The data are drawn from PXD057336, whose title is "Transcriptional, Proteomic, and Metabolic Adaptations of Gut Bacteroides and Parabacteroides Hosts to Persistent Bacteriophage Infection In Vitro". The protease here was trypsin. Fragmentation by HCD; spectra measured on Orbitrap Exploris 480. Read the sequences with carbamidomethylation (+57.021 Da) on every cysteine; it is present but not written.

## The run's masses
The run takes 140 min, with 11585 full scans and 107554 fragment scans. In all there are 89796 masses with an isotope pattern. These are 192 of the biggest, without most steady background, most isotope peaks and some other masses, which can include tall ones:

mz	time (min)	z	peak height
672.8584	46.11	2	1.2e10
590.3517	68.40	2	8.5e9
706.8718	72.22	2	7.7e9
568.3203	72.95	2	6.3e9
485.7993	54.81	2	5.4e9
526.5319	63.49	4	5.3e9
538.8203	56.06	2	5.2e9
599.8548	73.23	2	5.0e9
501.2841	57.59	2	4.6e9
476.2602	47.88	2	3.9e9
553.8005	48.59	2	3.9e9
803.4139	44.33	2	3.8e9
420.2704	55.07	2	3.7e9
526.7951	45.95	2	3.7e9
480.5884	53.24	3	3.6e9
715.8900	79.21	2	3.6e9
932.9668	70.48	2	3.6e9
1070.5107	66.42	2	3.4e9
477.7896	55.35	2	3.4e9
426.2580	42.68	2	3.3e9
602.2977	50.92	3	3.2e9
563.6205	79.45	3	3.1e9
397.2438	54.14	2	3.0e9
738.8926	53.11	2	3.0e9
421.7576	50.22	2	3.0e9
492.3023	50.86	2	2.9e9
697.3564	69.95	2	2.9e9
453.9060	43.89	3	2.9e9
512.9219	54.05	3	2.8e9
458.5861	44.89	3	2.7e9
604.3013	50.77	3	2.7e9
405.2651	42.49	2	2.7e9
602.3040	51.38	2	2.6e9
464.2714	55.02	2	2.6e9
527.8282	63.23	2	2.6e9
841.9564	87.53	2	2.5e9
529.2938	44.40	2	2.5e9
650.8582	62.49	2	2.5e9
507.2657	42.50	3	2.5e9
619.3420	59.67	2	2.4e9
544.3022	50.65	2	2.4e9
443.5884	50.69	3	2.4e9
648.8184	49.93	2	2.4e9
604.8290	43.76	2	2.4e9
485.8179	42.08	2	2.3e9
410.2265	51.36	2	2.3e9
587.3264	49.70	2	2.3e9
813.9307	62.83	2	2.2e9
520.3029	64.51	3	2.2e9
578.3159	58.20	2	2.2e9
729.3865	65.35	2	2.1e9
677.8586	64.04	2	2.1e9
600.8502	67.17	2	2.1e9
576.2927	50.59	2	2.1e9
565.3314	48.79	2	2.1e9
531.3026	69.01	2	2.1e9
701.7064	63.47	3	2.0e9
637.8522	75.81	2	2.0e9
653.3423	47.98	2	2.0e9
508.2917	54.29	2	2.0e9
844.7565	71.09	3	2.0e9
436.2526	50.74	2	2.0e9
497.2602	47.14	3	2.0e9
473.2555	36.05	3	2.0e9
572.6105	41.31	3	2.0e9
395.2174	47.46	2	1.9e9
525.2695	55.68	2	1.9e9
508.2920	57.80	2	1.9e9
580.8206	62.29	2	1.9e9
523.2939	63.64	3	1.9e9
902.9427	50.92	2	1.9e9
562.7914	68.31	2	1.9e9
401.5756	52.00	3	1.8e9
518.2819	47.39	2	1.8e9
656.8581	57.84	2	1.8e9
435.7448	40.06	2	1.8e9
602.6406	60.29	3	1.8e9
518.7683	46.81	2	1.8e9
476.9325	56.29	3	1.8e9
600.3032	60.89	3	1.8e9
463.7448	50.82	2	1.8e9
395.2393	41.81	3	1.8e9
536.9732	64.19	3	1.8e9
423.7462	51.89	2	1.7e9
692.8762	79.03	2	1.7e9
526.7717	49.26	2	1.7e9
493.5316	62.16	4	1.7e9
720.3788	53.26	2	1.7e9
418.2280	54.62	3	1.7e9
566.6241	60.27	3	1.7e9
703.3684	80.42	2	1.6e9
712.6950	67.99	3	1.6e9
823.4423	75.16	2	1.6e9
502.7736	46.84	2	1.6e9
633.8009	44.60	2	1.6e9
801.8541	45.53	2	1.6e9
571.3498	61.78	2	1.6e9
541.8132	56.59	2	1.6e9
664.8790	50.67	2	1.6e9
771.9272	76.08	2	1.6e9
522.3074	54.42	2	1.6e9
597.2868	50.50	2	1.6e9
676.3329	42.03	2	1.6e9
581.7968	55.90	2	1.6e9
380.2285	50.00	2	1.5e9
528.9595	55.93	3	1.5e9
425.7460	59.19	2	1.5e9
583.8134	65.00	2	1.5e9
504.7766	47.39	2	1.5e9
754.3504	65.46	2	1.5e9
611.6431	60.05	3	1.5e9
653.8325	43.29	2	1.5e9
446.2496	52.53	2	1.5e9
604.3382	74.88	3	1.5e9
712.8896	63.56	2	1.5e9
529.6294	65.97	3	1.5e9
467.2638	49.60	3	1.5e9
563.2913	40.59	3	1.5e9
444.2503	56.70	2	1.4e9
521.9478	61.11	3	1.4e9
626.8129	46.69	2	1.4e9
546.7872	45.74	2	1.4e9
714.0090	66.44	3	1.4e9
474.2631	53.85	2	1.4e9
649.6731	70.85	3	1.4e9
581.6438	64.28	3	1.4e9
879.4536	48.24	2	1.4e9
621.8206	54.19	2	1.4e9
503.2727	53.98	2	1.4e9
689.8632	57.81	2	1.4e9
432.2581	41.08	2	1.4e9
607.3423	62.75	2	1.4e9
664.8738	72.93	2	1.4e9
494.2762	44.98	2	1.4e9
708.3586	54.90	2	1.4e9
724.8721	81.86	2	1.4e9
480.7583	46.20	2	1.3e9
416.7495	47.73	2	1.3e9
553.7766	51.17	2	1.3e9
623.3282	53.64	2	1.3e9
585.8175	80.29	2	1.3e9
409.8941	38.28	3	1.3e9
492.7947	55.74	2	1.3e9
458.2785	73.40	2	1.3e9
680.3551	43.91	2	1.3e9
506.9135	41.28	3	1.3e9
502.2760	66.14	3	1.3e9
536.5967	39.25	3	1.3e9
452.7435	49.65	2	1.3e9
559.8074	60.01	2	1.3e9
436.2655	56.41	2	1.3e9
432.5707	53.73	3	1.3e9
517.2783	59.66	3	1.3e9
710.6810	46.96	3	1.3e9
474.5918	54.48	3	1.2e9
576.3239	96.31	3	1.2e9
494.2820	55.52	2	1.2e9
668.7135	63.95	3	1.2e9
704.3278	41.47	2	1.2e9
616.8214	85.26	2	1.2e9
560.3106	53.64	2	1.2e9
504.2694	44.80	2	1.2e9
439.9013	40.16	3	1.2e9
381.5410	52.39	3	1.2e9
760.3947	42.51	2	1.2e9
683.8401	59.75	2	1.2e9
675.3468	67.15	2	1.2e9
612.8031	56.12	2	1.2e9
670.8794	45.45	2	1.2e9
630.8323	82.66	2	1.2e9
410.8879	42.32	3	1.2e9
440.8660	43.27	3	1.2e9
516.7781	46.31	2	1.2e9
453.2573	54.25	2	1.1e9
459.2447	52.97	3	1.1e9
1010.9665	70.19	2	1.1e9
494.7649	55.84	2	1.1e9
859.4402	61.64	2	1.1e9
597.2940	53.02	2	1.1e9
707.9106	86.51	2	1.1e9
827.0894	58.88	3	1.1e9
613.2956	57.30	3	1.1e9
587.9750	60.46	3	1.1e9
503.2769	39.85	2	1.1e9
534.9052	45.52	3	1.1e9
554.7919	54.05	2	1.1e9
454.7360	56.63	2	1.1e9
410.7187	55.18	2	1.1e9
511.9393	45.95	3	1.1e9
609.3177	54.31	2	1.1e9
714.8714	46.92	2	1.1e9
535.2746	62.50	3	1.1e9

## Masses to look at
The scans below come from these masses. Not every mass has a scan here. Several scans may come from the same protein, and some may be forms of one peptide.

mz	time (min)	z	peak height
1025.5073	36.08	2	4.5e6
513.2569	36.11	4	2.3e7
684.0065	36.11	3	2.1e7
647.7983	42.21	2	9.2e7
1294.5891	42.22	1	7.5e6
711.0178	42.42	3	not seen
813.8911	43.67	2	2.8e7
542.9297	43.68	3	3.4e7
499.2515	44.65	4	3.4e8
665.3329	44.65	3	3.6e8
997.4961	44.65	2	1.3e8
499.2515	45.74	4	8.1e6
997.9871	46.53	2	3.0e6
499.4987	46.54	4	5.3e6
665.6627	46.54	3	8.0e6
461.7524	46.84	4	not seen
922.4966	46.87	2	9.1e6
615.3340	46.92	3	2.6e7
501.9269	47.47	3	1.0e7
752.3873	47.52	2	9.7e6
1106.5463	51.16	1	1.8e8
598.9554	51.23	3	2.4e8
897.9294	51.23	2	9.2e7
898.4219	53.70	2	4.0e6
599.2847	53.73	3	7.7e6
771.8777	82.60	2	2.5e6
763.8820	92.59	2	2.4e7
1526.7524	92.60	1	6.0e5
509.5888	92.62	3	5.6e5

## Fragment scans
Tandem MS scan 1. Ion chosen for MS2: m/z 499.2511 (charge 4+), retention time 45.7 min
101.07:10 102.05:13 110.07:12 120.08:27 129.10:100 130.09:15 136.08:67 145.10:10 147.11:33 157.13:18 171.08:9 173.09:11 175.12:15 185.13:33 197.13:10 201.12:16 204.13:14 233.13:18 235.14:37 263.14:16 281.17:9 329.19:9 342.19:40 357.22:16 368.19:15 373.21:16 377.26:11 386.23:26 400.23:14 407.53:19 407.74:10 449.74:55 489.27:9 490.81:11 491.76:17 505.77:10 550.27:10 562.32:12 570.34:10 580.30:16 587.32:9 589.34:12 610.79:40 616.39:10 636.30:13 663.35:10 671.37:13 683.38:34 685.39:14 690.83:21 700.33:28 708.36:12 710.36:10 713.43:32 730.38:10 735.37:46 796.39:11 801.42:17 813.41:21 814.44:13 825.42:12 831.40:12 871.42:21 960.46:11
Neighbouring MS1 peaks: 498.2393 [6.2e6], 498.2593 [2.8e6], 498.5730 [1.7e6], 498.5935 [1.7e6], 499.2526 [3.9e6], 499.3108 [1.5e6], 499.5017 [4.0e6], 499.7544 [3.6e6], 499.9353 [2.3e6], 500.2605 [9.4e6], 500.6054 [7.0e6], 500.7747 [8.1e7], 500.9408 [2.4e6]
Assigned peaks: immonium E 102.05; immonium F 120.08; y1-H2O 129.10; y1-NH3 130.09; immonium Y 136.08; y1 147.11; y3 373.21; y10 3+ 407.53; b5 589.34; y10 2+ 610.79; y8 960.46
Proposed peptide: AKEFIANPYNDETKPEK
Chance of being right: 90%

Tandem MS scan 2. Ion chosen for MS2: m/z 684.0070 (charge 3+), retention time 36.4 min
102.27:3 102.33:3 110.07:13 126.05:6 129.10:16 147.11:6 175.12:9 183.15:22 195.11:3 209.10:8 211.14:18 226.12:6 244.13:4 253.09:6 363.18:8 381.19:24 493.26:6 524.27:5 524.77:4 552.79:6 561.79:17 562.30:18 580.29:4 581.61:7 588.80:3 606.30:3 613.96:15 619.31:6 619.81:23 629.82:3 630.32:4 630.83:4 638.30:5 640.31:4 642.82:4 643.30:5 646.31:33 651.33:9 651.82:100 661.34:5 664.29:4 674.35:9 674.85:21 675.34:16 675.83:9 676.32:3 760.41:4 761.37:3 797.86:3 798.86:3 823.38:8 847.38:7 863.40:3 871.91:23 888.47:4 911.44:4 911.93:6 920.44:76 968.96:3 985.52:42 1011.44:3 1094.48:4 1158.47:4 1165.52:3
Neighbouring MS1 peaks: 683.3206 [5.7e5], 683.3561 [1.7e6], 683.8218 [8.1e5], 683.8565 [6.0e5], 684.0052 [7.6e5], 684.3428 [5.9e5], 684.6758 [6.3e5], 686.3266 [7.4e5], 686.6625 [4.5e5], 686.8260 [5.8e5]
Assigned peaks: y1-H2O 129.10; y1 147.11; a2 183.15; b2 211.14; y9 2+ 524.77; y10-NH3 2+ 580.29; y15 3+ 581.61; y10 2+ 588.80; y16 3+ 613.96; y11 2+ 646.31; y14 2+ 823.38; y15-NH3 2+ 863.40; y15 2+ 871.91; y16-H2O 2+ 911.44; y16-NH3 2+ 911.93; y8 920.44; y17 2+ 968.96
Proposed peptide: LPPPPEQDQKNDDSDKVK
Chance of being right: 99%
Probably co-isolated: KDHPQVMNAAVR, 2+, precursor 683.36. Ions: y1 175.12; b2 244.13; b3 381.19; b5 606.30; y6 661.34; y7 760.41; y8 888.47; y9 985.52

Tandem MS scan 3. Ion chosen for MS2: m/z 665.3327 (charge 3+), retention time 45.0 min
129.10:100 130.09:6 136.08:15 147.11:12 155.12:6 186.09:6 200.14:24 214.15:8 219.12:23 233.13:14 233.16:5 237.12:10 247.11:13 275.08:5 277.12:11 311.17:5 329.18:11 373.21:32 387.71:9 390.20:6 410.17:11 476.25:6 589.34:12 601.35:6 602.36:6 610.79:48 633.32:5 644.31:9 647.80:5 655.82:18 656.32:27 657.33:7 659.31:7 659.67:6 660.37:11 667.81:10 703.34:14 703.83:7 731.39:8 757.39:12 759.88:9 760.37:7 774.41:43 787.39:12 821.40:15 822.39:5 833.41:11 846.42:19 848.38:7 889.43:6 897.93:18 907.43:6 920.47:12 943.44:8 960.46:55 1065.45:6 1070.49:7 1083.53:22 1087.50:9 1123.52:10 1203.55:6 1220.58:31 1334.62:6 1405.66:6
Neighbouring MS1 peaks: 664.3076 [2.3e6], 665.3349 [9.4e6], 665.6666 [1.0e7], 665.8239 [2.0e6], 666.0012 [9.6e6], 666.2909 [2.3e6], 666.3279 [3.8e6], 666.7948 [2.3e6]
The same neutral mass as scan 1, at another charge. Shared peaks include scan 1's b5, y1, y3, y8 and y10 2+.
Assigned peaks: y1-H2O 129.10; y1-NH3 130.09; immonium Y 136.08; y1 147.11; AN internal 186.09; b2 200.14; EF internal 277.12; b3-H2O 311.17; b3 329.18; y3 373.21; b7 2+ 387.71; EFI internal 390.20; b4 476.25; b5 589.34; y5 602.36; y10 2+ 610.79; y11-NH3 2+ 659.31; parent-NH3 3+ 659.67; b6 660.37; y11 2+ 667.81; y12 2+ 703.34; y6 731.39; b7-NH3 757.39; y13 2+ 759.88; b7 774.41; y14 2+ 833.41; y7 846.42; y15 2+ 897.93; y8-NH3 943.44; y8 960.46; y9 1123.52; y10-NH3 1203.55; y10 1220.58; y11 1334.62; y12 1405.66
Proposed peptide: AKEFIANPYNDETKPEK
Chance of being right: 99%

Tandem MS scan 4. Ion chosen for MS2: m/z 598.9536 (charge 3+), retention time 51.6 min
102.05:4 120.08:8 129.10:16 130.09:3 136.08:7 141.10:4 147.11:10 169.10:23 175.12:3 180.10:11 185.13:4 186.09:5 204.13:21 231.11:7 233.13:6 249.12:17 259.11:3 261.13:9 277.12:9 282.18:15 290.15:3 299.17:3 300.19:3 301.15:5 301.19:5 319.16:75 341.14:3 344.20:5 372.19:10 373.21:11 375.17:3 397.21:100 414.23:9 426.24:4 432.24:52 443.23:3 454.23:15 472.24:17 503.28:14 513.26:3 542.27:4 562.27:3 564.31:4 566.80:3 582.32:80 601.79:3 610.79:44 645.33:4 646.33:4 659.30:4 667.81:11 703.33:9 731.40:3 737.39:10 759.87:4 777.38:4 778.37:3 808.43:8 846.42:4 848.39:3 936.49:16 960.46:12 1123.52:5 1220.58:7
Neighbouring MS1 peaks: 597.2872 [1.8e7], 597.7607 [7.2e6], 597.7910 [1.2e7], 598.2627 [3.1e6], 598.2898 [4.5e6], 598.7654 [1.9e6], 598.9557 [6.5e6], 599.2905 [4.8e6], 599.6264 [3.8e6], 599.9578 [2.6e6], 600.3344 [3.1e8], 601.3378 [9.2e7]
Against scan 1, the neutral mass is about 199.14 Da lighter. Shared peaks include scan 1's y1, y3, y8 and y10 2+.
Assigned peaks: a1 102.05; immonium F 120.08; y1-H2O 129.10; y1-NH3 130.09; immonium Y 136.08; y1 147.11; a2 249.12; b2-H2O 259.11; b2 277.12; IAN internal 299.17; b3-H2O 372.19; y3 373.21; NPY internal 375.17; b4-H2O 443.23; y9 2+ 562.27; y10-H2O 2+ 601.79; y10 2+ 610.79; y11-NH3 2+ 659.30; y11 2+ 667.81; y12 2+ 703.33; y6 731.40; y13 2+ 759.87; y7 846.42; y8 960.46; y9 1123.52; y10 1220.58
Proposed peptide: EFIANPYNDETKPEK
Chance of being right: 99%

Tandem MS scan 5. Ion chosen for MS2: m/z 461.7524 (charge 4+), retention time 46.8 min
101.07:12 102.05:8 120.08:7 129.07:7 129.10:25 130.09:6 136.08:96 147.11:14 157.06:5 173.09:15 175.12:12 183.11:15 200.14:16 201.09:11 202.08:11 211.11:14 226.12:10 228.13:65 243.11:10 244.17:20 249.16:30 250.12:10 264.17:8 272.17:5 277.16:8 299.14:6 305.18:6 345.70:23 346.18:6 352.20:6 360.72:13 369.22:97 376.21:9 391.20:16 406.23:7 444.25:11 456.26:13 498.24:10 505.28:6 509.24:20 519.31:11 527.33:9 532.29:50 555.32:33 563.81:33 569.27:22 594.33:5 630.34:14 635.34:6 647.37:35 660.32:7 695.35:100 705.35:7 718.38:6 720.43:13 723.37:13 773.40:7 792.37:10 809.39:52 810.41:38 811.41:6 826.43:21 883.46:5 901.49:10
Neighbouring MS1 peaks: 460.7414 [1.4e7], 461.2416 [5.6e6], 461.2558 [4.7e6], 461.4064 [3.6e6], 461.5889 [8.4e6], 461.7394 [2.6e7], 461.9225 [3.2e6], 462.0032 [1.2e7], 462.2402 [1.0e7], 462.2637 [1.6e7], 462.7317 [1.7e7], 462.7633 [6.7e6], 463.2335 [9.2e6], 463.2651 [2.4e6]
Assigned peaks: immonium Q 101.07; immonium E 102.05; y1-H2O 129.10; y1-NH3 130.09; immonium Y 136.08; y1 147.11; y2 244.17; y10 3+ 376.21; y4 444.25; b4 456.26; a5 527.33; b5 555.32; y10 2+ 563.81; y6 660.32; b6 718.38; y7 773.40; y8 901.49
Proposed peptide: AIRDVYPQKISEAEPK
Chance of being right: 99%
Probably co-isolated: INYYPPR, 2+, precursor 461.74. Ions: y1 175.12; b2 228.13; y2 272.17; y3 369.22; b3 391.20; y4 532.29; y5 695.35; y6 809.39

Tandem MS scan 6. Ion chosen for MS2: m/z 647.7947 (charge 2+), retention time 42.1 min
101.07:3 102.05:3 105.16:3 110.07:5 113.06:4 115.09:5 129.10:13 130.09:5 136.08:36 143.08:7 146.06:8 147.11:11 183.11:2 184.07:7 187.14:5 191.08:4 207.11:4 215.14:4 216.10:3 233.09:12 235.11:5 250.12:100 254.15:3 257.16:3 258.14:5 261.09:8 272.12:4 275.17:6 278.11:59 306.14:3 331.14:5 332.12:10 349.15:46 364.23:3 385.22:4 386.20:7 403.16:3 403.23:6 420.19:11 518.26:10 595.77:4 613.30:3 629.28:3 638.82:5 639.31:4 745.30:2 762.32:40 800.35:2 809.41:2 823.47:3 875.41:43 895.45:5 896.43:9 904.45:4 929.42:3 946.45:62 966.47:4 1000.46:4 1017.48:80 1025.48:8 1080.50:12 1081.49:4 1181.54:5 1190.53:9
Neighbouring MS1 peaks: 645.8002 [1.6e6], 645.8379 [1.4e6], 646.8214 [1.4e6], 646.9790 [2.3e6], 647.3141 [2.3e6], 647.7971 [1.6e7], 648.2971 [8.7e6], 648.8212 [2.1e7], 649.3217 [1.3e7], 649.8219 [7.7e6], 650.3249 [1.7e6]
Assigned peaks: immonium Q 101.07; immonium E 102.05; AA-CO internal 115.09; y1-H2O 129.10; y1-NH3 130.09; immonium Y 136.08; AA internal 143.08; y1 147.11; YA-CO internal 207.11; YA internal 235.11; a2 250.12; y2-H2O 257.16; y2-NH3 258.14; b2-NH3 261.09; y2 275.17; b2 278.11; YAA internal 306.14; b3-H2O 331.14; b3-NH3 332.12; b3 349.15; y3-H2O 385.22; y3-NH3 386.20; b4-NH3 403.16; y3 403.23; b4 420.19; y4 518.26; y6-NH3 745.30; y6 762.32; y7 875.41; y8-NH3 929.42; y8 946.45; y9-NH3 1000.46; y9 1017.48
Proposed peptide: NYAALDEDQQK
Chance of being right: 90%

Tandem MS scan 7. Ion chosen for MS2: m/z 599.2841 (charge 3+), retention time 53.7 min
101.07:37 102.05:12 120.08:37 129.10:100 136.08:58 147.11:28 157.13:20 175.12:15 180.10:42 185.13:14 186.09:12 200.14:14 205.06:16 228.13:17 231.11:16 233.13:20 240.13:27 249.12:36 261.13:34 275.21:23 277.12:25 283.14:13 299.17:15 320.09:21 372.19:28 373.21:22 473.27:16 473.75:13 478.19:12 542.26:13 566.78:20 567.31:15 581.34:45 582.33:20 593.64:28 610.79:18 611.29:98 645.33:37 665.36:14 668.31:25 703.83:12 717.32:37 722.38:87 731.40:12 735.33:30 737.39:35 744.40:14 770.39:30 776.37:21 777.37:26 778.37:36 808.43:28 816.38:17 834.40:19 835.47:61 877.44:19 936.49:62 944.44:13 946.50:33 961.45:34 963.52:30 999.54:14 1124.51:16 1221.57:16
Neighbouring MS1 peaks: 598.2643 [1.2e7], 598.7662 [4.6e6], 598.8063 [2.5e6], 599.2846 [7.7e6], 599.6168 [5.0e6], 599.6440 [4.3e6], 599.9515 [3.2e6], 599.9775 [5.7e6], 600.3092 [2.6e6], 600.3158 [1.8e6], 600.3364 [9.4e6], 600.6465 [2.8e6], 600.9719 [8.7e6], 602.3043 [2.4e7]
Against scan 4, the neutral mass is about 0.99 Da heavier. The peaks in common include that scan's b2, y1, y3 and y6. Shifted by that mass, divided by the ion's charge: scan 4's y8 to 961.45, y9 to 1124.51, y10 to 1221.57, y10 2+ to 611.29, y11 2+ to 668.31.
Assigned peaks: a1 102.05; immonium F 120.08; y1-H2O 129.10; immonium Y 136.08; y1 147.11; a2 249.12; b2 277.12; ANP internal 283.14; IAN internal 299.17; b3-H2O 372.19; y3 373.21; y10 2+ 611.29; y11 2+ 668.31; y12 2+ 703.83; y6 731.40; y8 961.45; y9 1124.51; y10 1221.57
Proposed peptide: EFIANPYN(deam)DETKPEK
Chance of being right: 95%

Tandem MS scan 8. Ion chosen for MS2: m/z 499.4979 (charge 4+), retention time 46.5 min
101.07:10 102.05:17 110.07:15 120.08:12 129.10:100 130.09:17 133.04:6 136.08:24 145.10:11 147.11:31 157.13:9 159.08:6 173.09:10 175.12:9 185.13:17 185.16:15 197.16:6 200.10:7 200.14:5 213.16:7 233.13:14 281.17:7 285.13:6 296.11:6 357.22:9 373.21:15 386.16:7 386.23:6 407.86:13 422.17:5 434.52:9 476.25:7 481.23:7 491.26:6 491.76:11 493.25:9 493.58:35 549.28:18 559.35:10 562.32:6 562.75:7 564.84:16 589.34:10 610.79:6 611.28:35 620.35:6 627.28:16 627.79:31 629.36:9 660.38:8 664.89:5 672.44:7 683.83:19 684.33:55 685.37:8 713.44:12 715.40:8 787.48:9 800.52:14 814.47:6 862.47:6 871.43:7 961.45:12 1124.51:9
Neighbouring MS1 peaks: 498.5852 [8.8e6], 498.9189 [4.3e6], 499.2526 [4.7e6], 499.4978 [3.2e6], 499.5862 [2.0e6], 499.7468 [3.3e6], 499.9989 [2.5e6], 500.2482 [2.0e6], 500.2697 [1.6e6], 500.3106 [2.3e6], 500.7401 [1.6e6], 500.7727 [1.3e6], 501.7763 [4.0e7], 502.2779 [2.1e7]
Relative to scan 3, the neutral mass is about 0.99 Da heavier. Shared peaks include that scan's b2, b4, b5, b6, y1 and y3. Moved by the same mass, divided by the ion's charge: scan 3's y8 to 961.45, y9 to 1124.51, y10 2+ to 611.28.
Assigned peaks: immonium E 102.05; immonium F 120.08; y1-H2O 129.10; y1-NH3 130.09; immonium Y 136.08; y1 147.11; b2 200.14; y3 373.21; y10 3+ 407.86; b4 476.25; y8 2+ 481.23; y9 2+ 562.75; b5 589.34; y10 2+ 611.28; b6 660.38; y8 961.45; y9 1124.51
Proposed peptide: AKEFIANPYN(deam)DETKPEK
Chance of being right: 95%

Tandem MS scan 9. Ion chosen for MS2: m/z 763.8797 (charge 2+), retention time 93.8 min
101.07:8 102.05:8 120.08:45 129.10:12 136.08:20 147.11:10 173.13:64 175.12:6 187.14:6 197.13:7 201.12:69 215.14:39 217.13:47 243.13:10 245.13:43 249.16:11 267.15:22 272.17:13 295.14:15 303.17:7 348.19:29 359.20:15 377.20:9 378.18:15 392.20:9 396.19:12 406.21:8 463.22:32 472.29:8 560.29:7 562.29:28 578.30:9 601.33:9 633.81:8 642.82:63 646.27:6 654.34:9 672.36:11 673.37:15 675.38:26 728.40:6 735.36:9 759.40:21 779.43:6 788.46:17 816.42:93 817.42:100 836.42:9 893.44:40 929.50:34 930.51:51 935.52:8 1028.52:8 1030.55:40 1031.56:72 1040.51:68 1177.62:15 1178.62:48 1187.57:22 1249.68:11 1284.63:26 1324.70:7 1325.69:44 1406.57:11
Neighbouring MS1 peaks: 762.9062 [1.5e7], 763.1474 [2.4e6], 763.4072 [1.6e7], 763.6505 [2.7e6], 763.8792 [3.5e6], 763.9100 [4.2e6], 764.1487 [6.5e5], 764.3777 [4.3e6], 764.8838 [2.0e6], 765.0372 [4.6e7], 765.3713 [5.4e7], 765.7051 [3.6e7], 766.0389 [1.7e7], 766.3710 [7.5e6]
Assigned peaks: immonium Q 101.07; a1 102.05; immonium F 120.08; y1-H2O 129.10; y1 147.11; a2 215.14; b2 243.13; y3 377.20; PFF internal 392.20; y11-H2O 2+ 633.81; y11 2+ 642.82; y7 836.42; y8 893.44; y9 1040.51; y10 1187.57; y11 1284.63
Proposed peptide: EIPFFGTMQVTEK
Chance of being right: 99%
Probably co-isolated: TVFFTIGSAELSPR, 2+, precursor 762.90. Ions: y1 175.12; b2 201.12; y2 272.17; b3 348.19; y3 359.20; y5 601.33; y6 672.36; y7 759.40; y8 816.42; y9 929.50; y10 1030.55; y11 1177.62

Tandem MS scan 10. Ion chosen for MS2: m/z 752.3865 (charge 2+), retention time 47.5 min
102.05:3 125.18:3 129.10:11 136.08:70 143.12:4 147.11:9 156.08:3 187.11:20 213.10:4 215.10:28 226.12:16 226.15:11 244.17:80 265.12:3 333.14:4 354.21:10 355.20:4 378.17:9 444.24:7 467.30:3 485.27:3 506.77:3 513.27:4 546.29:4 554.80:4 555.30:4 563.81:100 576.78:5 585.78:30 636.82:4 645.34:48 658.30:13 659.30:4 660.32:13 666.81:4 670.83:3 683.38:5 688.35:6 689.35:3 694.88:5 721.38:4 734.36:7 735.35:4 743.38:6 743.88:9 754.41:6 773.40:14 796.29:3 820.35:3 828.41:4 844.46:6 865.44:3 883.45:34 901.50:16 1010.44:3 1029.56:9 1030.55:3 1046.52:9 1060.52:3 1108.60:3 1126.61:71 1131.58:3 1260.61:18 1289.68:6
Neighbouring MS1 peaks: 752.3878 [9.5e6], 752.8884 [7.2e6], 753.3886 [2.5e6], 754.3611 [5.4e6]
Against scan 5, the neutral mass is about 340.22 Da lighter. Recurring here: that scan's y1, y2, y4, y6, y7, y8 and y10 2+. Shifted by that mass: that scan's b5 to 215.10 (b2 here), b6 to 378.17 (b3 here).
Assigned peaks: immonium E 102.05; y1-H2O 129.10; immonium Y 136.08; y1 147.11; a2 187.11; b2 215.10; PQ internal 226.12; y2-H2O 226.15; y2 244.17; PQK internal 354.21; y3-H2O 355.20; b3 378.17; y4 444.24; PQKI internal 467.30; y9-NH3 2+ 506.77; y10-H2O 2+ 554.80; y10-NH3 2+ 555.30; y10 2+ 563.81; y11-NH3 2+ 636.82; y11 2+ 645.34; y6 660.32; y12 2+ 694.88; parent-H2O 2+ 743.38; parent-NH3 2+ 743.88; y7 773.40; b7 844.46; y8 901.50; y9 1029.56; y10-H2O 1108.60; y10 1126.61; b11 1260.61; y11 1289.68
Proposed peptide: DVYPQKISEAEPK
Chance of being right: 99%

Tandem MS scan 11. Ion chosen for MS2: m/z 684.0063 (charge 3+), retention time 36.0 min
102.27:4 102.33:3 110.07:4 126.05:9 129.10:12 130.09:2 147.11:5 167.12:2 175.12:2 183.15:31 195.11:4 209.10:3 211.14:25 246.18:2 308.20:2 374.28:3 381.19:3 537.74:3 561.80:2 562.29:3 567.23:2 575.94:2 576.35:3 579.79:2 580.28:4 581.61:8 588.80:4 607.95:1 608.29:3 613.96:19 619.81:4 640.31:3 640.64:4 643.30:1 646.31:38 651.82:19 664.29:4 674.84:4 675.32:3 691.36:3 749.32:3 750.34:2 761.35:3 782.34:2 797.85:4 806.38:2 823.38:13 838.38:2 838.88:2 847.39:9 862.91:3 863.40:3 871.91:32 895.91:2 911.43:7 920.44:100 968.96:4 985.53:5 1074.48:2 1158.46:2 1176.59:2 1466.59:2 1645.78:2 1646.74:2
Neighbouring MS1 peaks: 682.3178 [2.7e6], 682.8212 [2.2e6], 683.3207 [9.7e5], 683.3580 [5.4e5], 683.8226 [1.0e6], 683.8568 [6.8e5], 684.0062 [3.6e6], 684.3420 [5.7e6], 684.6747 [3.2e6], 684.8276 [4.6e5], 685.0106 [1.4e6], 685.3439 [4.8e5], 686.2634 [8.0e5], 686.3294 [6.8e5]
The same precursor as scan 2 and at about the same time. Shared peaks include that scan's y8, y10 2+, y11 2+, y14 2+, y15 2+, y15 3+, y16 3+ and y17 2+.
Assigned peaks: y1-H2O 129.10; y1-NH3 130.09; y1 147.11; PP-CO internal 167.12; a2 183.15; PP internal 195.11; b2 211.14; y2 246.18; b3 308.20; y3 374.28; y10-H2O 2+ 579.79; y10-NH3 2+ 580.28; y15 3+ 581.61; y10 2+ 588.80; y16 3+ 613.96; y11 2+ 646.31; PPPEQD internal 664.29; y6 691.36; y7 806.38; y14 2+ 823.38; b15 2+ 838.88; y15-H2O 2+ 862.91; y15-NH3 2+ 863.40; y15 2+ 871.91; y16-H2O 2+ 911.43; y8 920.44; y17 2+ 968.96; y10 1176.59; y14 1645.78
Proposed peptide: LPPPPEQDQKNDDSDKVK
Chance of being right: 99%

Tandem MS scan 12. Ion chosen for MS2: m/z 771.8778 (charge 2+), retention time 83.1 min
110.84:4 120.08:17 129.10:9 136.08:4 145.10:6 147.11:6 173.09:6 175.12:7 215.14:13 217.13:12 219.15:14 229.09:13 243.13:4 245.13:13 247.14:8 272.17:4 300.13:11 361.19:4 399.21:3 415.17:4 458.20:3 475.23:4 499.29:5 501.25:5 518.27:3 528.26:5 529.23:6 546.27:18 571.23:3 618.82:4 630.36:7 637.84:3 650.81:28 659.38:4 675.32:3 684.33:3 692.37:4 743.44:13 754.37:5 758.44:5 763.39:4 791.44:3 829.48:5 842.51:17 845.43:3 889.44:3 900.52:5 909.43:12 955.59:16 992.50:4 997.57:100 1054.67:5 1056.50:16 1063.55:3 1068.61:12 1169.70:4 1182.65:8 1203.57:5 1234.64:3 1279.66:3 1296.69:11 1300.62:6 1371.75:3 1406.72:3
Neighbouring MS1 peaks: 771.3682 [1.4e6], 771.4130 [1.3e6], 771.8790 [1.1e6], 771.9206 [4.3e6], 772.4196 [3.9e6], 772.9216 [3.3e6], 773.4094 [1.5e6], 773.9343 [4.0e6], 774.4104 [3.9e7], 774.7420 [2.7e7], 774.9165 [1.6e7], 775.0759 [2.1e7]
Against scan 9, the neutral mass is about 16.00 Da heavier. Shared peaks include that scan's b2 and y1. Shifted by that mass, divided by the ion's charge: scan 9's y8 to 909.43, y9 to 1056.50, y10 to 1203.57, y11 to 1300.62, y11 2+ to 650.81.
Assigned peaks: immonium F 120.08; y1-H2O 129.10; y1 147.11; a2 215.14; b2 243.13; y11-CH4SO 2+ 618.82; y11 2+ 650.81; y8-CH4SO 845.43; y8 909.43; y9-CH4SO 992.50; y9 1056.50; y10 1203.57; y11 1300.62
Proposed peptide: EIPFFGTM(ox)QVTEK
Chance of being right: 90%
Probably co-isolated: FVNNAPAAVLELER, 2+, precursor 771.92. Ions: y1 175.12; b2 247.14; b3 361.19; b4 475.23; b5 546.27; y5 659.38; y6 758.44; y7 829.48; y8 900.52; y9 997.57; y10 1068.61; y11 1182.65; y12 1296.69

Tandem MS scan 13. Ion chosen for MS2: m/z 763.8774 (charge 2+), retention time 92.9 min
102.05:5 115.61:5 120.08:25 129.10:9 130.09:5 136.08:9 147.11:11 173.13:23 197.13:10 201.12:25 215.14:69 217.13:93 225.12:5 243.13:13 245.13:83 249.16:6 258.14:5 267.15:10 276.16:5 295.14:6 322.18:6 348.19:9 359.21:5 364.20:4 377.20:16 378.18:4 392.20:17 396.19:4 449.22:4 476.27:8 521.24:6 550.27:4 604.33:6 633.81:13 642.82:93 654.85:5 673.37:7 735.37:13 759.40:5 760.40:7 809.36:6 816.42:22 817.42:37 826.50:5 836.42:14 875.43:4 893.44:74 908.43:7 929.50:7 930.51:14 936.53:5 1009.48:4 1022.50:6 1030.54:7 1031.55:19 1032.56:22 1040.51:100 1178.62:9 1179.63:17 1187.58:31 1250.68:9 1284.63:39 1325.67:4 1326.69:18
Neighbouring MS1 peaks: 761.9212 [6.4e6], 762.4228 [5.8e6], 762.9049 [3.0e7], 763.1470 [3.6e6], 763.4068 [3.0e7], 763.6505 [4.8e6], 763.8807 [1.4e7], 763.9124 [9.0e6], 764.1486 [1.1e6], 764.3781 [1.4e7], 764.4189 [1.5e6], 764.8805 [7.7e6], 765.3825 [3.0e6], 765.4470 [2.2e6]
Same precursor as scan 9. Shared peaks include scan 9's y1, y3, y7, y8, y9, y10, y11 and y11 2+.
Assigned peaks: a1 102.05; immonium F 120.08; y1-H2O 129.10; y1-NH3 130.09; y1 147.11; a2 215.14; PF-CO internal 217.13; b2-H2O 225.12; b2 243.13; PF internal 245.13; y2-H2O 258.14; FF-CO internal 267.15; y2 276.16; FF internal 295.14; b3-H2O 322.18; y3 377.20; PFF internal 392.20; PFFG internal 449.22; y4 476.27; y5 604.33; y11-H2O 2+ 633.81; y11 2+ 642.82; y6 735.37; y7 836.42; y8-H2O 875.43; y8 893.44; y9-H2O 1022.50; y9 1040.51; y10 1187.58; y11 1284.63
Proposed peptide: EIPFFGTMQVTEK
Chance of being right: 99%
Probably co-isolated: TVFFTIGSAELSPR, 2+, precursor 762.90. Ions: b2 201.12; b3 348.19; y7 759.40; y8 816.42; y9 929.50

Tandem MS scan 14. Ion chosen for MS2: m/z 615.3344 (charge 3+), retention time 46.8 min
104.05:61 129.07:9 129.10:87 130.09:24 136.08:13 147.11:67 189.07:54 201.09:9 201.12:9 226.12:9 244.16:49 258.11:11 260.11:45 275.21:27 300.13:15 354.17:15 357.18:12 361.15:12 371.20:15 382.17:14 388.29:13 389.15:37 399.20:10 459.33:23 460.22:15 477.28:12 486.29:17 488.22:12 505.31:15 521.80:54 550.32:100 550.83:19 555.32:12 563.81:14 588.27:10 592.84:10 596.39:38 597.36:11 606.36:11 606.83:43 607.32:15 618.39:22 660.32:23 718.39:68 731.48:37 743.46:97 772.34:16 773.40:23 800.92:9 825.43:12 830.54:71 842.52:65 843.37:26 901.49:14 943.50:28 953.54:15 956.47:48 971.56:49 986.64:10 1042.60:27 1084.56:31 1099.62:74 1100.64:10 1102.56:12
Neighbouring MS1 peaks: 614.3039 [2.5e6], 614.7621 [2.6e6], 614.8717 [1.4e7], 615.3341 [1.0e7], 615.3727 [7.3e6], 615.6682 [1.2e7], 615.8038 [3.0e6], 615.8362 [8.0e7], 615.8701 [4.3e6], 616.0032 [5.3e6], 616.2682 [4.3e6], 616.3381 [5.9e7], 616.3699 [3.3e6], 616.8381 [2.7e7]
Same neutral mass as scan 5, in a different charge state and at about the same time. Recurring here: that scan's b5, b6, y1, y2, y6, y7, y8 and y10 2+.
Assigned peaks: y1-H2O 129.10; y1-NH3 130.09; immonium Y 136.08; y1 147.11; y2 244.16; b5 555.32; y10 2+ 563.81; b10 2+ 592.84; y6 660.32; b6 718.39; y7 773.40; b14 2+ 800.92; y8 901.49; b8 943.50
Proposed peptide: AIRDVYPQKISEAEPK
Chance of being right: 90%
Probably co-isolated: MGAEVFHALKK, 2+, precursor 615.84. Ions: b2 189.07; b3 260.11; y2 275.21; y3 388.29; b4 389.15; y4 459.33; b5 488.22; y5 596.39; y6 743.46; b7 772.34; y7 842.52; b9 956.47; y8 971.56; y9 1042.60; b10 1084.56; y10 1099.62

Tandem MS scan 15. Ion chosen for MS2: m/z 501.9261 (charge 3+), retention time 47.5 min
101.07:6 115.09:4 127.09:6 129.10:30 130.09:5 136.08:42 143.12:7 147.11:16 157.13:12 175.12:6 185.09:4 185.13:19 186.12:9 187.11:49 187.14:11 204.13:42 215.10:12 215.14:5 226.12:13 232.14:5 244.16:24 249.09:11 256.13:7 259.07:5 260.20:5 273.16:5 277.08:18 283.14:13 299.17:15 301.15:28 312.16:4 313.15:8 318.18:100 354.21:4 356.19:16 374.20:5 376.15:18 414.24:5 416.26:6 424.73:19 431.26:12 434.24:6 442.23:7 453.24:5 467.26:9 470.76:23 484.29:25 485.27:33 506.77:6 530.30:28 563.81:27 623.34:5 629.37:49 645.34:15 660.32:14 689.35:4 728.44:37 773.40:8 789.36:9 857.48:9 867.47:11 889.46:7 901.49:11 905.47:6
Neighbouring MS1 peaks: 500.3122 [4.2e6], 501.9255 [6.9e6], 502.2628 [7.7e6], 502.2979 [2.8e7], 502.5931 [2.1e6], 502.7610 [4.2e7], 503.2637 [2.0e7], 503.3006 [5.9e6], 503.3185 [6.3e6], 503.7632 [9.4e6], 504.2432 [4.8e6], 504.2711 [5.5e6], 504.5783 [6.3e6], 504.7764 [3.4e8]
The same neutral mass as scan 10, in a different charge state and at about the same time. Shared peaks include that scan's b2, y1, y2, y6, y7, y8, y10 2+ and y11 2+.
Assigned peaks: immonium Q 101.07; y1-H2O 129.10; y1-NH3 130.09; immonium Y 136.08; y1 147.11; y3 2+ 187.11; b2 215.10; y2 244.16; PQK internal 354.21; y9-NH3 2+ 506.77; y10 2+ 563.81; y11 2+ 645.34; y6 660.32; y7 773.40; y8 901.49
Proposed peptide: DVYPQKISEAEPK
Chance of being right: 99%
Probably co-isolated: M(ox)EVVNALGR, 2+, precursor 502.76. Ions: y1 175.12; y2 232.14; b2 277.08; b3 376.15; y4 416.26; y5 530.30; y6 629.37; y7 728.44; y8 857.48

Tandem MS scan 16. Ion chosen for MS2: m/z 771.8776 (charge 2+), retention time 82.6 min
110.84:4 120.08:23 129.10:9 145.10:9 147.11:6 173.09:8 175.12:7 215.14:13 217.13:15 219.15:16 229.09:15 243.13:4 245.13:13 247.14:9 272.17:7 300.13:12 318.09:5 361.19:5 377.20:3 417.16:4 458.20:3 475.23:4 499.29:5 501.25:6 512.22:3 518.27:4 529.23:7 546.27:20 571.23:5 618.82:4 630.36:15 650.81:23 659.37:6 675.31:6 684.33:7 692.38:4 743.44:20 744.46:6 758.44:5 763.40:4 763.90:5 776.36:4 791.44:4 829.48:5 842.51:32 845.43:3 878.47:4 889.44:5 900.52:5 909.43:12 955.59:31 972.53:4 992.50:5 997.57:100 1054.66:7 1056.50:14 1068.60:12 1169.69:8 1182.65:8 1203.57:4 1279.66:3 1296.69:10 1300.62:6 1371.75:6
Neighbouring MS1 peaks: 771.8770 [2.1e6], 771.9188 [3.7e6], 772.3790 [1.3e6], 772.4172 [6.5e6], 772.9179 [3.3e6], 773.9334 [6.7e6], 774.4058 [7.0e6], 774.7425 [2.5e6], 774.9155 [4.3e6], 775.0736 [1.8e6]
Same precursor as scan 12 and at about the same time. The peaks in common include that scan's b2, y1, y8, y9, y10, y11 and y11 2+.
Assigned peaks: immonium F 120.08; y1-H2O 129.10; y1 147.11; a2 215.14; b2 243.13; y3 377.20; y11-CH4SO 2+ 618.82; y11 2+ 650.81; y8-CH4SO 845.43; y8 909.43; y9-CH4SO 992.50; y9 1056.50; y10 1203.57; y11 1300.62
Proposed peptide: EIPFFGTM(ox)QVTEK
Chance of being right: 99%
Probably co-isolated: FVNNAPAAVLELER, 2+, precursor 771.92. Ions: y1 175.12; b2 247.14; b3 361.19; b5 546.27; y5 659.37; y6 758.44; y7 829.48; y8 900.52; y9 997.57; y10 1068.60; y11 1182.65; y12 1296.69

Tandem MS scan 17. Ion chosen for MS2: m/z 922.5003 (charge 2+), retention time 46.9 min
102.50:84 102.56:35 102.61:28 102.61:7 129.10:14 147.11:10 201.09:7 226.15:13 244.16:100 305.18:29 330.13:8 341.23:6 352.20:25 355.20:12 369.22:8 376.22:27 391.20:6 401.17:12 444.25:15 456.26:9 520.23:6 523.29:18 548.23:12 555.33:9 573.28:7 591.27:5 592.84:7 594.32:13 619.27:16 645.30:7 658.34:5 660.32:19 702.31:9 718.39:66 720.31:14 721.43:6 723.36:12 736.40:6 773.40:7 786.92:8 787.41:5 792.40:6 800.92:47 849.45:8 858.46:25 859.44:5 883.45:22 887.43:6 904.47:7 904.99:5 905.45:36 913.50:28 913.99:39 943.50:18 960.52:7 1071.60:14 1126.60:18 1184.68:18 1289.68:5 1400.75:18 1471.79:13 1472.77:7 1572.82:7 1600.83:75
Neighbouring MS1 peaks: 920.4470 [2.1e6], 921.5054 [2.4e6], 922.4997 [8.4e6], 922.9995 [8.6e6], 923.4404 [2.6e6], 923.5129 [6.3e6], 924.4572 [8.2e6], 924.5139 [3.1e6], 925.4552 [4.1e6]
Same neutral mass as scan 14, in a different charge state and at about the same time. Shared peaks include scan 14's b6, b8, b10 2+, b14 2+, y1, y2, y6 and y7.
Assigned peaks: y1-H2O 129.10; y1 147.11; EA internal 201.09; y2-H2O 226.15; y2 244.16; EAE internal 330.13; b3 341.23; y3-H2O 355.20; y4 444.25; b4 456.26; b5 555.33; b10 2+ 592.84; y6 660.32; b6 718.39; b13 2+ 736.40; y7 773.40; b14-NH3 2+ 792.40; b14 2+ 800.92; b15 2+ 849.45; parent-H2O 2+ 913.50; parent-NH3 2+ 913.99; b8 943.50; b9 1071.60; y10 1126.60; b10 1184.68; y11 1289.68; b12 1400.75; b13 1471.79; b14 1600.83
Proposed peptide: AIRDVYPQKISEAEPK
Chance of being right: 99%

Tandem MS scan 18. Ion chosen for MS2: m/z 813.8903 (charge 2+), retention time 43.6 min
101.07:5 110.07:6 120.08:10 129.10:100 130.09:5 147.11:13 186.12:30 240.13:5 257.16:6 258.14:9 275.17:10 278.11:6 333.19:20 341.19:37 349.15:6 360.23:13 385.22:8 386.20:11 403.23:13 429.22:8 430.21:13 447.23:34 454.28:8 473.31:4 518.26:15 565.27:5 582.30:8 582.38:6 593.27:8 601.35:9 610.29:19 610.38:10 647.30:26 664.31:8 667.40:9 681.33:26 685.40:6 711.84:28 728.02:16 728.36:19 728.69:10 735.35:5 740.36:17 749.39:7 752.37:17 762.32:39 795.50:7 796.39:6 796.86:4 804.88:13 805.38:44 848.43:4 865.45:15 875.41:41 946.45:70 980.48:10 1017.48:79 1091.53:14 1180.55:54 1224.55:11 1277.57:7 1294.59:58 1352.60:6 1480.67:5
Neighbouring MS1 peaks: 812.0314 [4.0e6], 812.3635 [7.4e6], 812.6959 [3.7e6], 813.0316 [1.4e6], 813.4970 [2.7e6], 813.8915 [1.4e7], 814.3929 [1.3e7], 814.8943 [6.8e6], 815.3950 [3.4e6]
Against scan 6, the neutral mass is about 332.19 Da heavier. Shared peaks include scan 6's y1, y2, y3, y4, y6, y7, y8 and y9. Moved by the same mass: that scan's b2 to 610.29 (b5 here), b3 to 681.33 (b6 here), b4 to 752.37 (b7 here).
Assigned peaks: immonium Q 101.07; immonium F 120.08; y1-H2O 129.10; y1-NH3 130.09; y1 147.11; GK internal 186.12; y2-H2O 257.16; y2-NH3 258.14; y2 275.17; NY internal 278.11; b3 333.19; NYA internal 349.15; y3-H2O 385.22; y3-NH3 386.20; y3 403.23; b4-H2O 429.22; b4-NH3 430.21; b4 447.23; y4 518.26; b5-NH3 593.27; b5 610.29; y5 647.30; b6-NH3 664.31; b6 681.33; y12 2+ 711.84; b7-NH3 735.35; y13 2+ 740.36; b7 752.37; y6 762.32; parent-H2O 2+ 804.88; parent-NH3 2+ 805.38; b8-NH3 848.43; b8 865.45; y7 875.41; y8 946.45; b9 980.48; y9 1017.48; y10 1180.55; b11 1224.55; y11-NH3 1277.57; y11 1294.59; b12 1352.60; b13 1480.67
Proposed peptide: FGKNYAALDEDQQK
Chance of being right: 99%

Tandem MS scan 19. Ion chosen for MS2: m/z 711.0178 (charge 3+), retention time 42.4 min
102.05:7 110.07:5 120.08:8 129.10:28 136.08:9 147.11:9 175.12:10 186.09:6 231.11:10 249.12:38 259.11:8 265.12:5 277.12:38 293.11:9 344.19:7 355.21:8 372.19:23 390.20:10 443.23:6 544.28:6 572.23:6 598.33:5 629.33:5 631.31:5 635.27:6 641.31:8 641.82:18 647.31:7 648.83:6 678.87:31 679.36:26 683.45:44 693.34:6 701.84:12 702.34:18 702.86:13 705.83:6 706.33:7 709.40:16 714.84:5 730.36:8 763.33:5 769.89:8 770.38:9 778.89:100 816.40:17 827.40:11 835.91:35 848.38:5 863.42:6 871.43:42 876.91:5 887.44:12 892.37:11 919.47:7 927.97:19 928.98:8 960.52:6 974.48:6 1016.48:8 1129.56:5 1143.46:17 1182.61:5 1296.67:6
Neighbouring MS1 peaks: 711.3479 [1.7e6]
Compared with scan 4, this peptide measures about 336.19 Da heavier. The peaks in common include scan 4's b2 and y1. Shifted by that mass, divided by the ion's charge: that scan's y3 to 709.40 (y6 here), y7 to 1182.61 (y10 here), y9 2+ to 730.36 (y12 2+ here), y10 2+ to 778.89 (y13 2+ here), y11 2+ to 835.91 (y14 2+ here).
Assigned peaks: a1 102.05; immonium H 110.07; immonium F 120.08; y1-H2O 129.10; immonium Y 136.08; y1 147.11; AN internal 186.09; a2 249.12; b2-H2O 259.11; b2 277.12; y3 355.21; b3-H2O 372.19; b3 390.20; b4-H2O 443.23; y11 2+ 648.83; y6 709.40; y12 2+ 730.36; y13-H2O 2+ 769.89; y13-NH3 2+ 770.38; y13 2+ 778.89; y14-NH3 2+ 827.40; y14 2+ 835.91; y15 2+ 871.43; y16 2+ 927.97; y10 1182.61
Proposed peptide: EFIANPYNDETKPEKHAK
Chance of being right: 99%
Probably co-isolated: EYLEAGQSPQSGR, 2+, precursor 711.33. Ions: y1 175.12; b2 293.11; y5 544.28; y6 631.31; y8 816.40; y9 887.44; y10 1016.48; y11 1129.56

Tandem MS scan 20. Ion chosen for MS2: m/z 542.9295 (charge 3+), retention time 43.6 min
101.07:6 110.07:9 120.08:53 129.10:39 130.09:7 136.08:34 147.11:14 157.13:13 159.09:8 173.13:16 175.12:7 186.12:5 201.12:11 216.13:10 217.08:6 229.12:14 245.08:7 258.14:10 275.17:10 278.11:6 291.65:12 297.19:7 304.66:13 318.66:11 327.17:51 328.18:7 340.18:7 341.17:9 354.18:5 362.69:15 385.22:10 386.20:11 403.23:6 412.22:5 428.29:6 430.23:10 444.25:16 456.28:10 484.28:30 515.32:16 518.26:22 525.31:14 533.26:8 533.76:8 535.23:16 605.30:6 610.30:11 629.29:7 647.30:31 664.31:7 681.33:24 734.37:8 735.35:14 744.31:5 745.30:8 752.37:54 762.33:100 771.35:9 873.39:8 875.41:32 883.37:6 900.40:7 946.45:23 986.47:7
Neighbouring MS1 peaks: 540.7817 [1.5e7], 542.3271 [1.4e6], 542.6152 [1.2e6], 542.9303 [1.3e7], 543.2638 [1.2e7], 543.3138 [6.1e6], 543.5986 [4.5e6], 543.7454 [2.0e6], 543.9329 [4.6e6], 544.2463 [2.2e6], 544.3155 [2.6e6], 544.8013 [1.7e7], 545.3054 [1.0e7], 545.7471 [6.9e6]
The same neutral mass as scan 18, at another charge and at about the same time. Shared peaks include that scan's y1, y2, y3, y4, y5, y6, y7 and y8.
Assigned peaks: immonium Q 101.07; immonium F 120.08; y1-H2O 129.10; y1-NH3 130.09; immonium Y 136.08; y1 147.11; GK internal 186.12; LD-CO internal 201.12; DE-CO internal 217.08; LD internal 229.12; DE internal 245.08; y2-NH3 258.14; y2 275.17; NY internal 278.11; b6 2+ 341.17; y3-NH3 386.20; y3 403.23; y4 518.26; b5 610.30; y5-H2O 629.29; y5 647.30; b6-NH3 664.31; b6 681.33; b7-H2O 734.37; b7-NH3 735.35; y6-H2O 744.31; y6-NH3 745.30; b7 752.37; y6 762.33; y7 875.41; y8 946.45
Proposed peptide: FGKNYAALDEDQQK
Chance of being right: 99%

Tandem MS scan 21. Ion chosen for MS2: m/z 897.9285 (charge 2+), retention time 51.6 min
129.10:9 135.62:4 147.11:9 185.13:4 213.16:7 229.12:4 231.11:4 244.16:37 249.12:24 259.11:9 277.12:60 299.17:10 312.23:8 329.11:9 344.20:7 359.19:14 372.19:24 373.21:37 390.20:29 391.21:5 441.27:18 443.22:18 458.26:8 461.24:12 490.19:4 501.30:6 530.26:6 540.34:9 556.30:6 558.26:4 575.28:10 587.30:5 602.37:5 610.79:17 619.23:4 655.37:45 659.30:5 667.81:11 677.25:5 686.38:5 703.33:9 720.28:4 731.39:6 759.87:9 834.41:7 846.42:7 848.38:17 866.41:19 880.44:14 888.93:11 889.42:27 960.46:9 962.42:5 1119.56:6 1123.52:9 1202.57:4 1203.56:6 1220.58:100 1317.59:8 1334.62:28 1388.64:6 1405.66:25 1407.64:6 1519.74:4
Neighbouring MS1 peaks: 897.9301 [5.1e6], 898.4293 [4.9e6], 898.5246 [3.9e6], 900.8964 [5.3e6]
Same neutral mass as scan 4, in a different charge state and at about the same time. The peaks in common include that scan's y7, y8, y9, y10, y10 2+, y11 2+, y12 2+ and y13 2+.
Assigned peaks: y1-H2O 129.10; y1 147.11; IA internal 185.13; a2 249.12; b2-H2O 259.11; b2 277.12; IAN internal 299.17; ETK internal 359.19; b3-H2O 372.19; y3 373.21; b3 390.20; b4 461.24; PYND internal 490.19; y4 501.30; b5-NH3 558.26; b5 575.28; y10 2+ 610.79; PYNDE internal 619.23; y11-NH3 2+ 659.30; y11 2+ 667.81; y12 2+ 703.33; y6 731.39; y13 2+ 759.87; y7 846.42; parent-H2O 2+ 888.93; parent-NH3 2+ 889.42; y8 960.46; y9 1123.52; y10-H2O 1202.57; y10-NH3 1203.56; y10 1220.58; y11-NH3 1317.59; y11 1334.62; y12 1405.66
Proposed peptide: EFIANPYNDETKPEK
Chance of being right: 99%

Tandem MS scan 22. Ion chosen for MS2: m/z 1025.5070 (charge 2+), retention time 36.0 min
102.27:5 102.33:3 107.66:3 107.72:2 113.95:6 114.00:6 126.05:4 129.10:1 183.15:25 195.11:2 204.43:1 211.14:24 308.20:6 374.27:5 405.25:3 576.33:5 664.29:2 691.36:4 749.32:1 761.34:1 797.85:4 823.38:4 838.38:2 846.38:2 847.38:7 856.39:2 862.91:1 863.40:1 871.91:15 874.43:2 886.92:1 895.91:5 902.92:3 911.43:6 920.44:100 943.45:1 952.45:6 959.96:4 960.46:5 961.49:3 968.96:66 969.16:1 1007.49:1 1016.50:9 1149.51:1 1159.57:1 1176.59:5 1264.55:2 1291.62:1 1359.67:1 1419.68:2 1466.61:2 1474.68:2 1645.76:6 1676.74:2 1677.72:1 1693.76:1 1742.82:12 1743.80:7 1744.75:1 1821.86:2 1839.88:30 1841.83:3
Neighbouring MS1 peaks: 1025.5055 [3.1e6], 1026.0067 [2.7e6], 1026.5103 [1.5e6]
The same neutral mass as scan 2, at another charge and at about the same time. Recurring here: scan 2's b2, y8, y14 2+, y15 2+ and y17 2+.
Assigned peaks: y1-H2O 129.10; a2 183.15; PP internal 195.11; b2 211.14; b3 308.20; y3 374.27; b4 405.25; y5 576.33; PPPEQD internal 664.29; y6 691.36; y14 2+ 823.38; y15-H2O 2+ 862.91; y15-NH3 2+ 863.40; y15 2+ 871.91; b8 874.43; b16 2+ 902.92; y16-H2O 2+ 911.43; y8 920.44; b17-H2O 2+ 943.45; b17 2+ 952.45; y17-H2O 2+ 959.96; y17-NH3 2+ 960.46; y17 2+ 968.96; parent-H2O 2+ 1016.50; y10-NH3 1159.57; y10 1176.59; y11 1291.62; y12 1419.68; b13 1474.68; y14 1645.76; b15 1676.74; y15 1742.82; y16-H2O 1821.86; y16 1839.88
Proposed peptide: LPPPPEQDQKNDDSDKVK
Chance of being right: 99%

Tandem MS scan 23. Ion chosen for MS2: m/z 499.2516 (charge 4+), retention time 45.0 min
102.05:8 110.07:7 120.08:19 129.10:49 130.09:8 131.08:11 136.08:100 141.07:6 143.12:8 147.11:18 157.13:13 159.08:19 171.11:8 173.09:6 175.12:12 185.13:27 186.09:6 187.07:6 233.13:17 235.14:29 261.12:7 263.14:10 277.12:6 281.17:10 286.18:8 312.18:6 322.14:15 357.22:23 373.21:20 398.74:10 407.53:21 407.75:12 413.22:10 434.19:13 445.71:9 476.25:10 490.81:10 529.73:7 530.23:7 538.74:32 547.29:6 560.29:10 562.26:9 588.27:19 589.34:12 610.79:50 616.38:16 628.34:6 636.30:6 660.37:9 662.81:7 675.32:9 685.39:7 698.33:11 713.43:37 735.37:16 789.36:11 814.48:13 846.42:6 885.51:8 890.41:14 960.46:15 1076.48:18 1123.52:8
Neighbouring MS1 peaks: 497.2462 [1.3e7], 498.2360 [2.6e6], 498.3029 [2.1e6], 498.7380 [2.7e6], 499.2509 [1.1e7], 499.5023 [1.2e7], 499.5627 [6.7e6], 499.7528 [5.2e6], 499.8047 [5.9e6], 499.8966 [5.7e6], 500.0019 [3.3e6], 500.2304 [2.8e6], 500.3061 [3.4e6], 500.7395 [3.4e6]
The same neutral mass as scan 3, at another charge and at about the same time. Shared peaks include scan 3's b4, b6, y1, y3, y7, y8, y9 and y10 2+.
Assigned peaks: immonium E 102.05; immonium F 120.08; y1-H2O 129.10; y1-NH3 130.09; immonium Y 136.08; y1 147.11; y3 373.21; y10 3+ 407.53; b4 476.25; y9 2+ 562.26; y10 2+ 610.79; b6 660.37; y7 846.42; y8 960.46; y9 1123.52
Proposed peptide: AKEFIANPYNDETKPEK
Chance of being right: 99%
Probably co-isolated: TGYVGETNDFTHR, 3+, precursor 499.56. Ions: b2 159.08; y1 175.12; y2 312.18; b3 322.14; y3 413.22; y4 560.29; y5 675.32; y6 789.36; y7 890.41; y9 1076.48

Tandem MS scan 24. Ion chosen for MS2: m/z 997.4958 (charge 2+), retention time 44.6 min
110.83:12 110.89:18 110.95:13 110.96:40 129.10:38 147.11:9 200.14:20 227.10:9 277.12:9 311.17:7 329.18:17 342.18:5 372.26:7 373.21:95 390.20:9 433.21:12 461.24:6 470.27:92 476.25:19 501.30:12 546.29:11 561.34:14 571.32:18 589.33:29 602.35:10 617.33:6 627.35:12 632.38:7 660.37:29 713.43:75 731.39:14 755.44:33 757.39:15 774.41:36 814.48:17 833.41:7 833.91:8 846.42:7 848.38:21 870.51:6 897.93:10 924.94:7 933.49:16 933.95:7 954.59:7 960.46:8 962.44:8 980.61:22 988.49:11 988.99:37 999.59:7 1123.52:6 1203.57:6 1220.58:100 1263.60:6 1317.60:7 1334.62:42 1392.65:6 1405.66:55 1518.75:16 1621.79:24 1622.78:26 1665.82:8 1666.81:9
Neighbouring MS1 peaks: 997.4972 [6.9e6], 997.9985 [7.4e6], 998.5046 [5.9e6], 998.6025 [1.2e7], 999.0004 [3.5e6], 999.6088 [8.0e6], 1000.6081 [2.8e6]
The same neutral mass as scan 23, in a different charge state and at about the same time. The peaks in common include scan 23's b4, b6, y1, y3, y7, y8 and y9.
Assigned peaks: y1-H2O 129.10; y1 147.11; b2 200.14; PE internal 227.10; EF internal 277.12; b3-H2O 311.17; b3 329.18; y3 373.21; EFI internal 390.20; EFIA internal 461.24; b4 476.25; y4 501.30; a5 561.34; b5-H2O 571.32; b5 589.33; y5 602.35; a6 632.38; b6 660.37; y6 731.39; b7-NH3 757.39; b7 774.41; y14 2+ 833.41; y14 2+ 13C 833.91; y7 846.42; y15 2+ 897.93; y8 960.46; parent-H2O 2+ 988.49; parent-NH3 2+ 988.99; y9 1123.52; y10 1220.58; b11 1263.60; y11-NH3 1317.60; y11 1334.62; b12 1392.65; y12 1405.66; y13 1518.75; b14 1621.79; b14 13C 1622.78; y14 1665.82; y14 13C 1666.81
Proposed peptide: AKEFIANPYNDETKPEK
Chance of being right: 99%

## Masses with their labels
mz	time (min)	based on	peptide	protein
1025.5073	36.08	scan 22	LPPPPEQDQKNDDSDKVK	Biopolymer transporter ExbD (A0A412YD84)
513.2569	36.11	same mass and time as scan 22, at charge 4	LPPPPEQDQKNDDSDKVK	Biopolymer transporter ExbD (A0A412YD84)
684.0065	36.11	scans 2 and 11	LPPPPEQDQKNDDSDKVK	Biopolymer transporter ExbD (A0A412YD84)
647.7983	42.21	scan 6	NYAALDEDQQK	Biopolymer transporter ExbD (A0A412YD84)
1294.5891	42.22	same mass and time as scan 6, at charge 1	NYAALDEDQQK	Biopolymer transporter ExbD (A0A412YD84)
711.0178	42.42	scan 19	EFIANPYNDETKPEKHAK	Biopolymer transporter ExbD (A0A412YD84)
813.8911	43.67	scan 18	FGKNYAALDEDQQK	Biopolymer transporter ExbD (A0A412YD84)
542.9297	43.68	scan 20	FGKNYAALDEDQQK	Biopolymer transporter ExbD (A0A412YD84)
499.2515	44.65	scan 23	AKEFIANPYNDETKPEK	Biopolymer transporter ExbD (A0A412YD84)
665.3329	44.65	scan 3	AKEFIANPYNDETKPEK	Biopolymer transporter ExbD (A0A412YD84)
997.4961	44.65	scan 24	AKEFIANPYNDETKPEK	Biopolymer transporter ExbD (A0A412YD84)
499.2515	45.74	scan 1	AKEFIANPYNDETKPEK	Biopolymer transporter ExbD (A0A412YD84)
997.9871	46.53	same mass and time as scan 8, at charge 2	AKEFIANPYN(deam)DETKPEK	Biopolymer transporter ExbD (A0A412YD84)
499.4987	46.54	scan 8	AKEFIANPYN(deam)DETKPEK	Biopolymer transporter ExbD (A0A412YD84)
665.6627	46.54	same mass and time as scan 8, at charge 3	AKEFIANPYN(deam)DETKPEK	Biopolymer transporter ExbD (A0A412YD84)
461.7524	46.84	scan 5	AIRDVYPQKISEAEPK	Biopolymer transporter ExbD (A0A412YD84)
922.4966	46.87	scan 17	AIRDVYPQKISEAEPK	Biopolymer transporter ExbD (A0A412YD84)
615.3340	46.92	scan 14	AIRDVYPQKISEAEPK	Biopolymer transporter ExbD (A0A412YD84)
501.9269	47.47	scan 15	DVYPQKISEAEPK	Biopolymer transporter ExbD (A0A412YD84)
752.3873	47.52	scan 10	DVYPQKISEAEPK	Biopolymer transporter ExbD (A0A412YD84)
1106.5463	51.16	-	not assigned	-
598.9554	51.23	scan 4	EFIANPYNDETKPEK	Biopolymer transporter ExbD (A0A412YD84)
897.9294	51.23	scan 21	EFIANPYNDETKPEK	Biopolymer transporter ExbD (A0A412YD84)
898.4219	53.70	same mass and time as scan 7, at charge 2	EFIANPYN(deam)DETKPEK	Biopolymer transporter ExbD (A0A412YD84)
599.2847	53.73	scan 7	EFIANPYN(deam)DETKPEK	Biopolymer transporter ExbD (A0A412YD84)
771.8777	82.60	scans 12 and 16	EIPFFGTM(ox)QVTEK	Biopolymer transporter ExbD (A0A412YD84)
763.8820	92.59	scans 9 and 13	EIPFFGTMQVTEK	Biopolymer transporter ExbD (A0A412YD84)
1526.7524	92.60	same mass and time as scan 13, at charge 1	EIPFFGTMQVTEK	Biopolymer transporter ExbD (A0A412YD84)
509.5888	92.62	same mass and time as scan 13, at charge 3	EIPFFGTMQVTEK	Biopolymer transporter ExbD (A0A412YD84)

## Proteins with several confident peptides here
- Scans 1, 2, 3, 4, 5, 6, 7, 8, 9, 10, 11, 12, 13, 14, 15, 16, 17, 18, 19, 20, 21, 22, 23 and 24: 9 peptides of Biopolymer transporter ExbD (DWW10_07500, A0A412YD84, Bacteroides intestinalis). These scans cover residues 43-60, 91-123 and 162-191 of its 197 residues.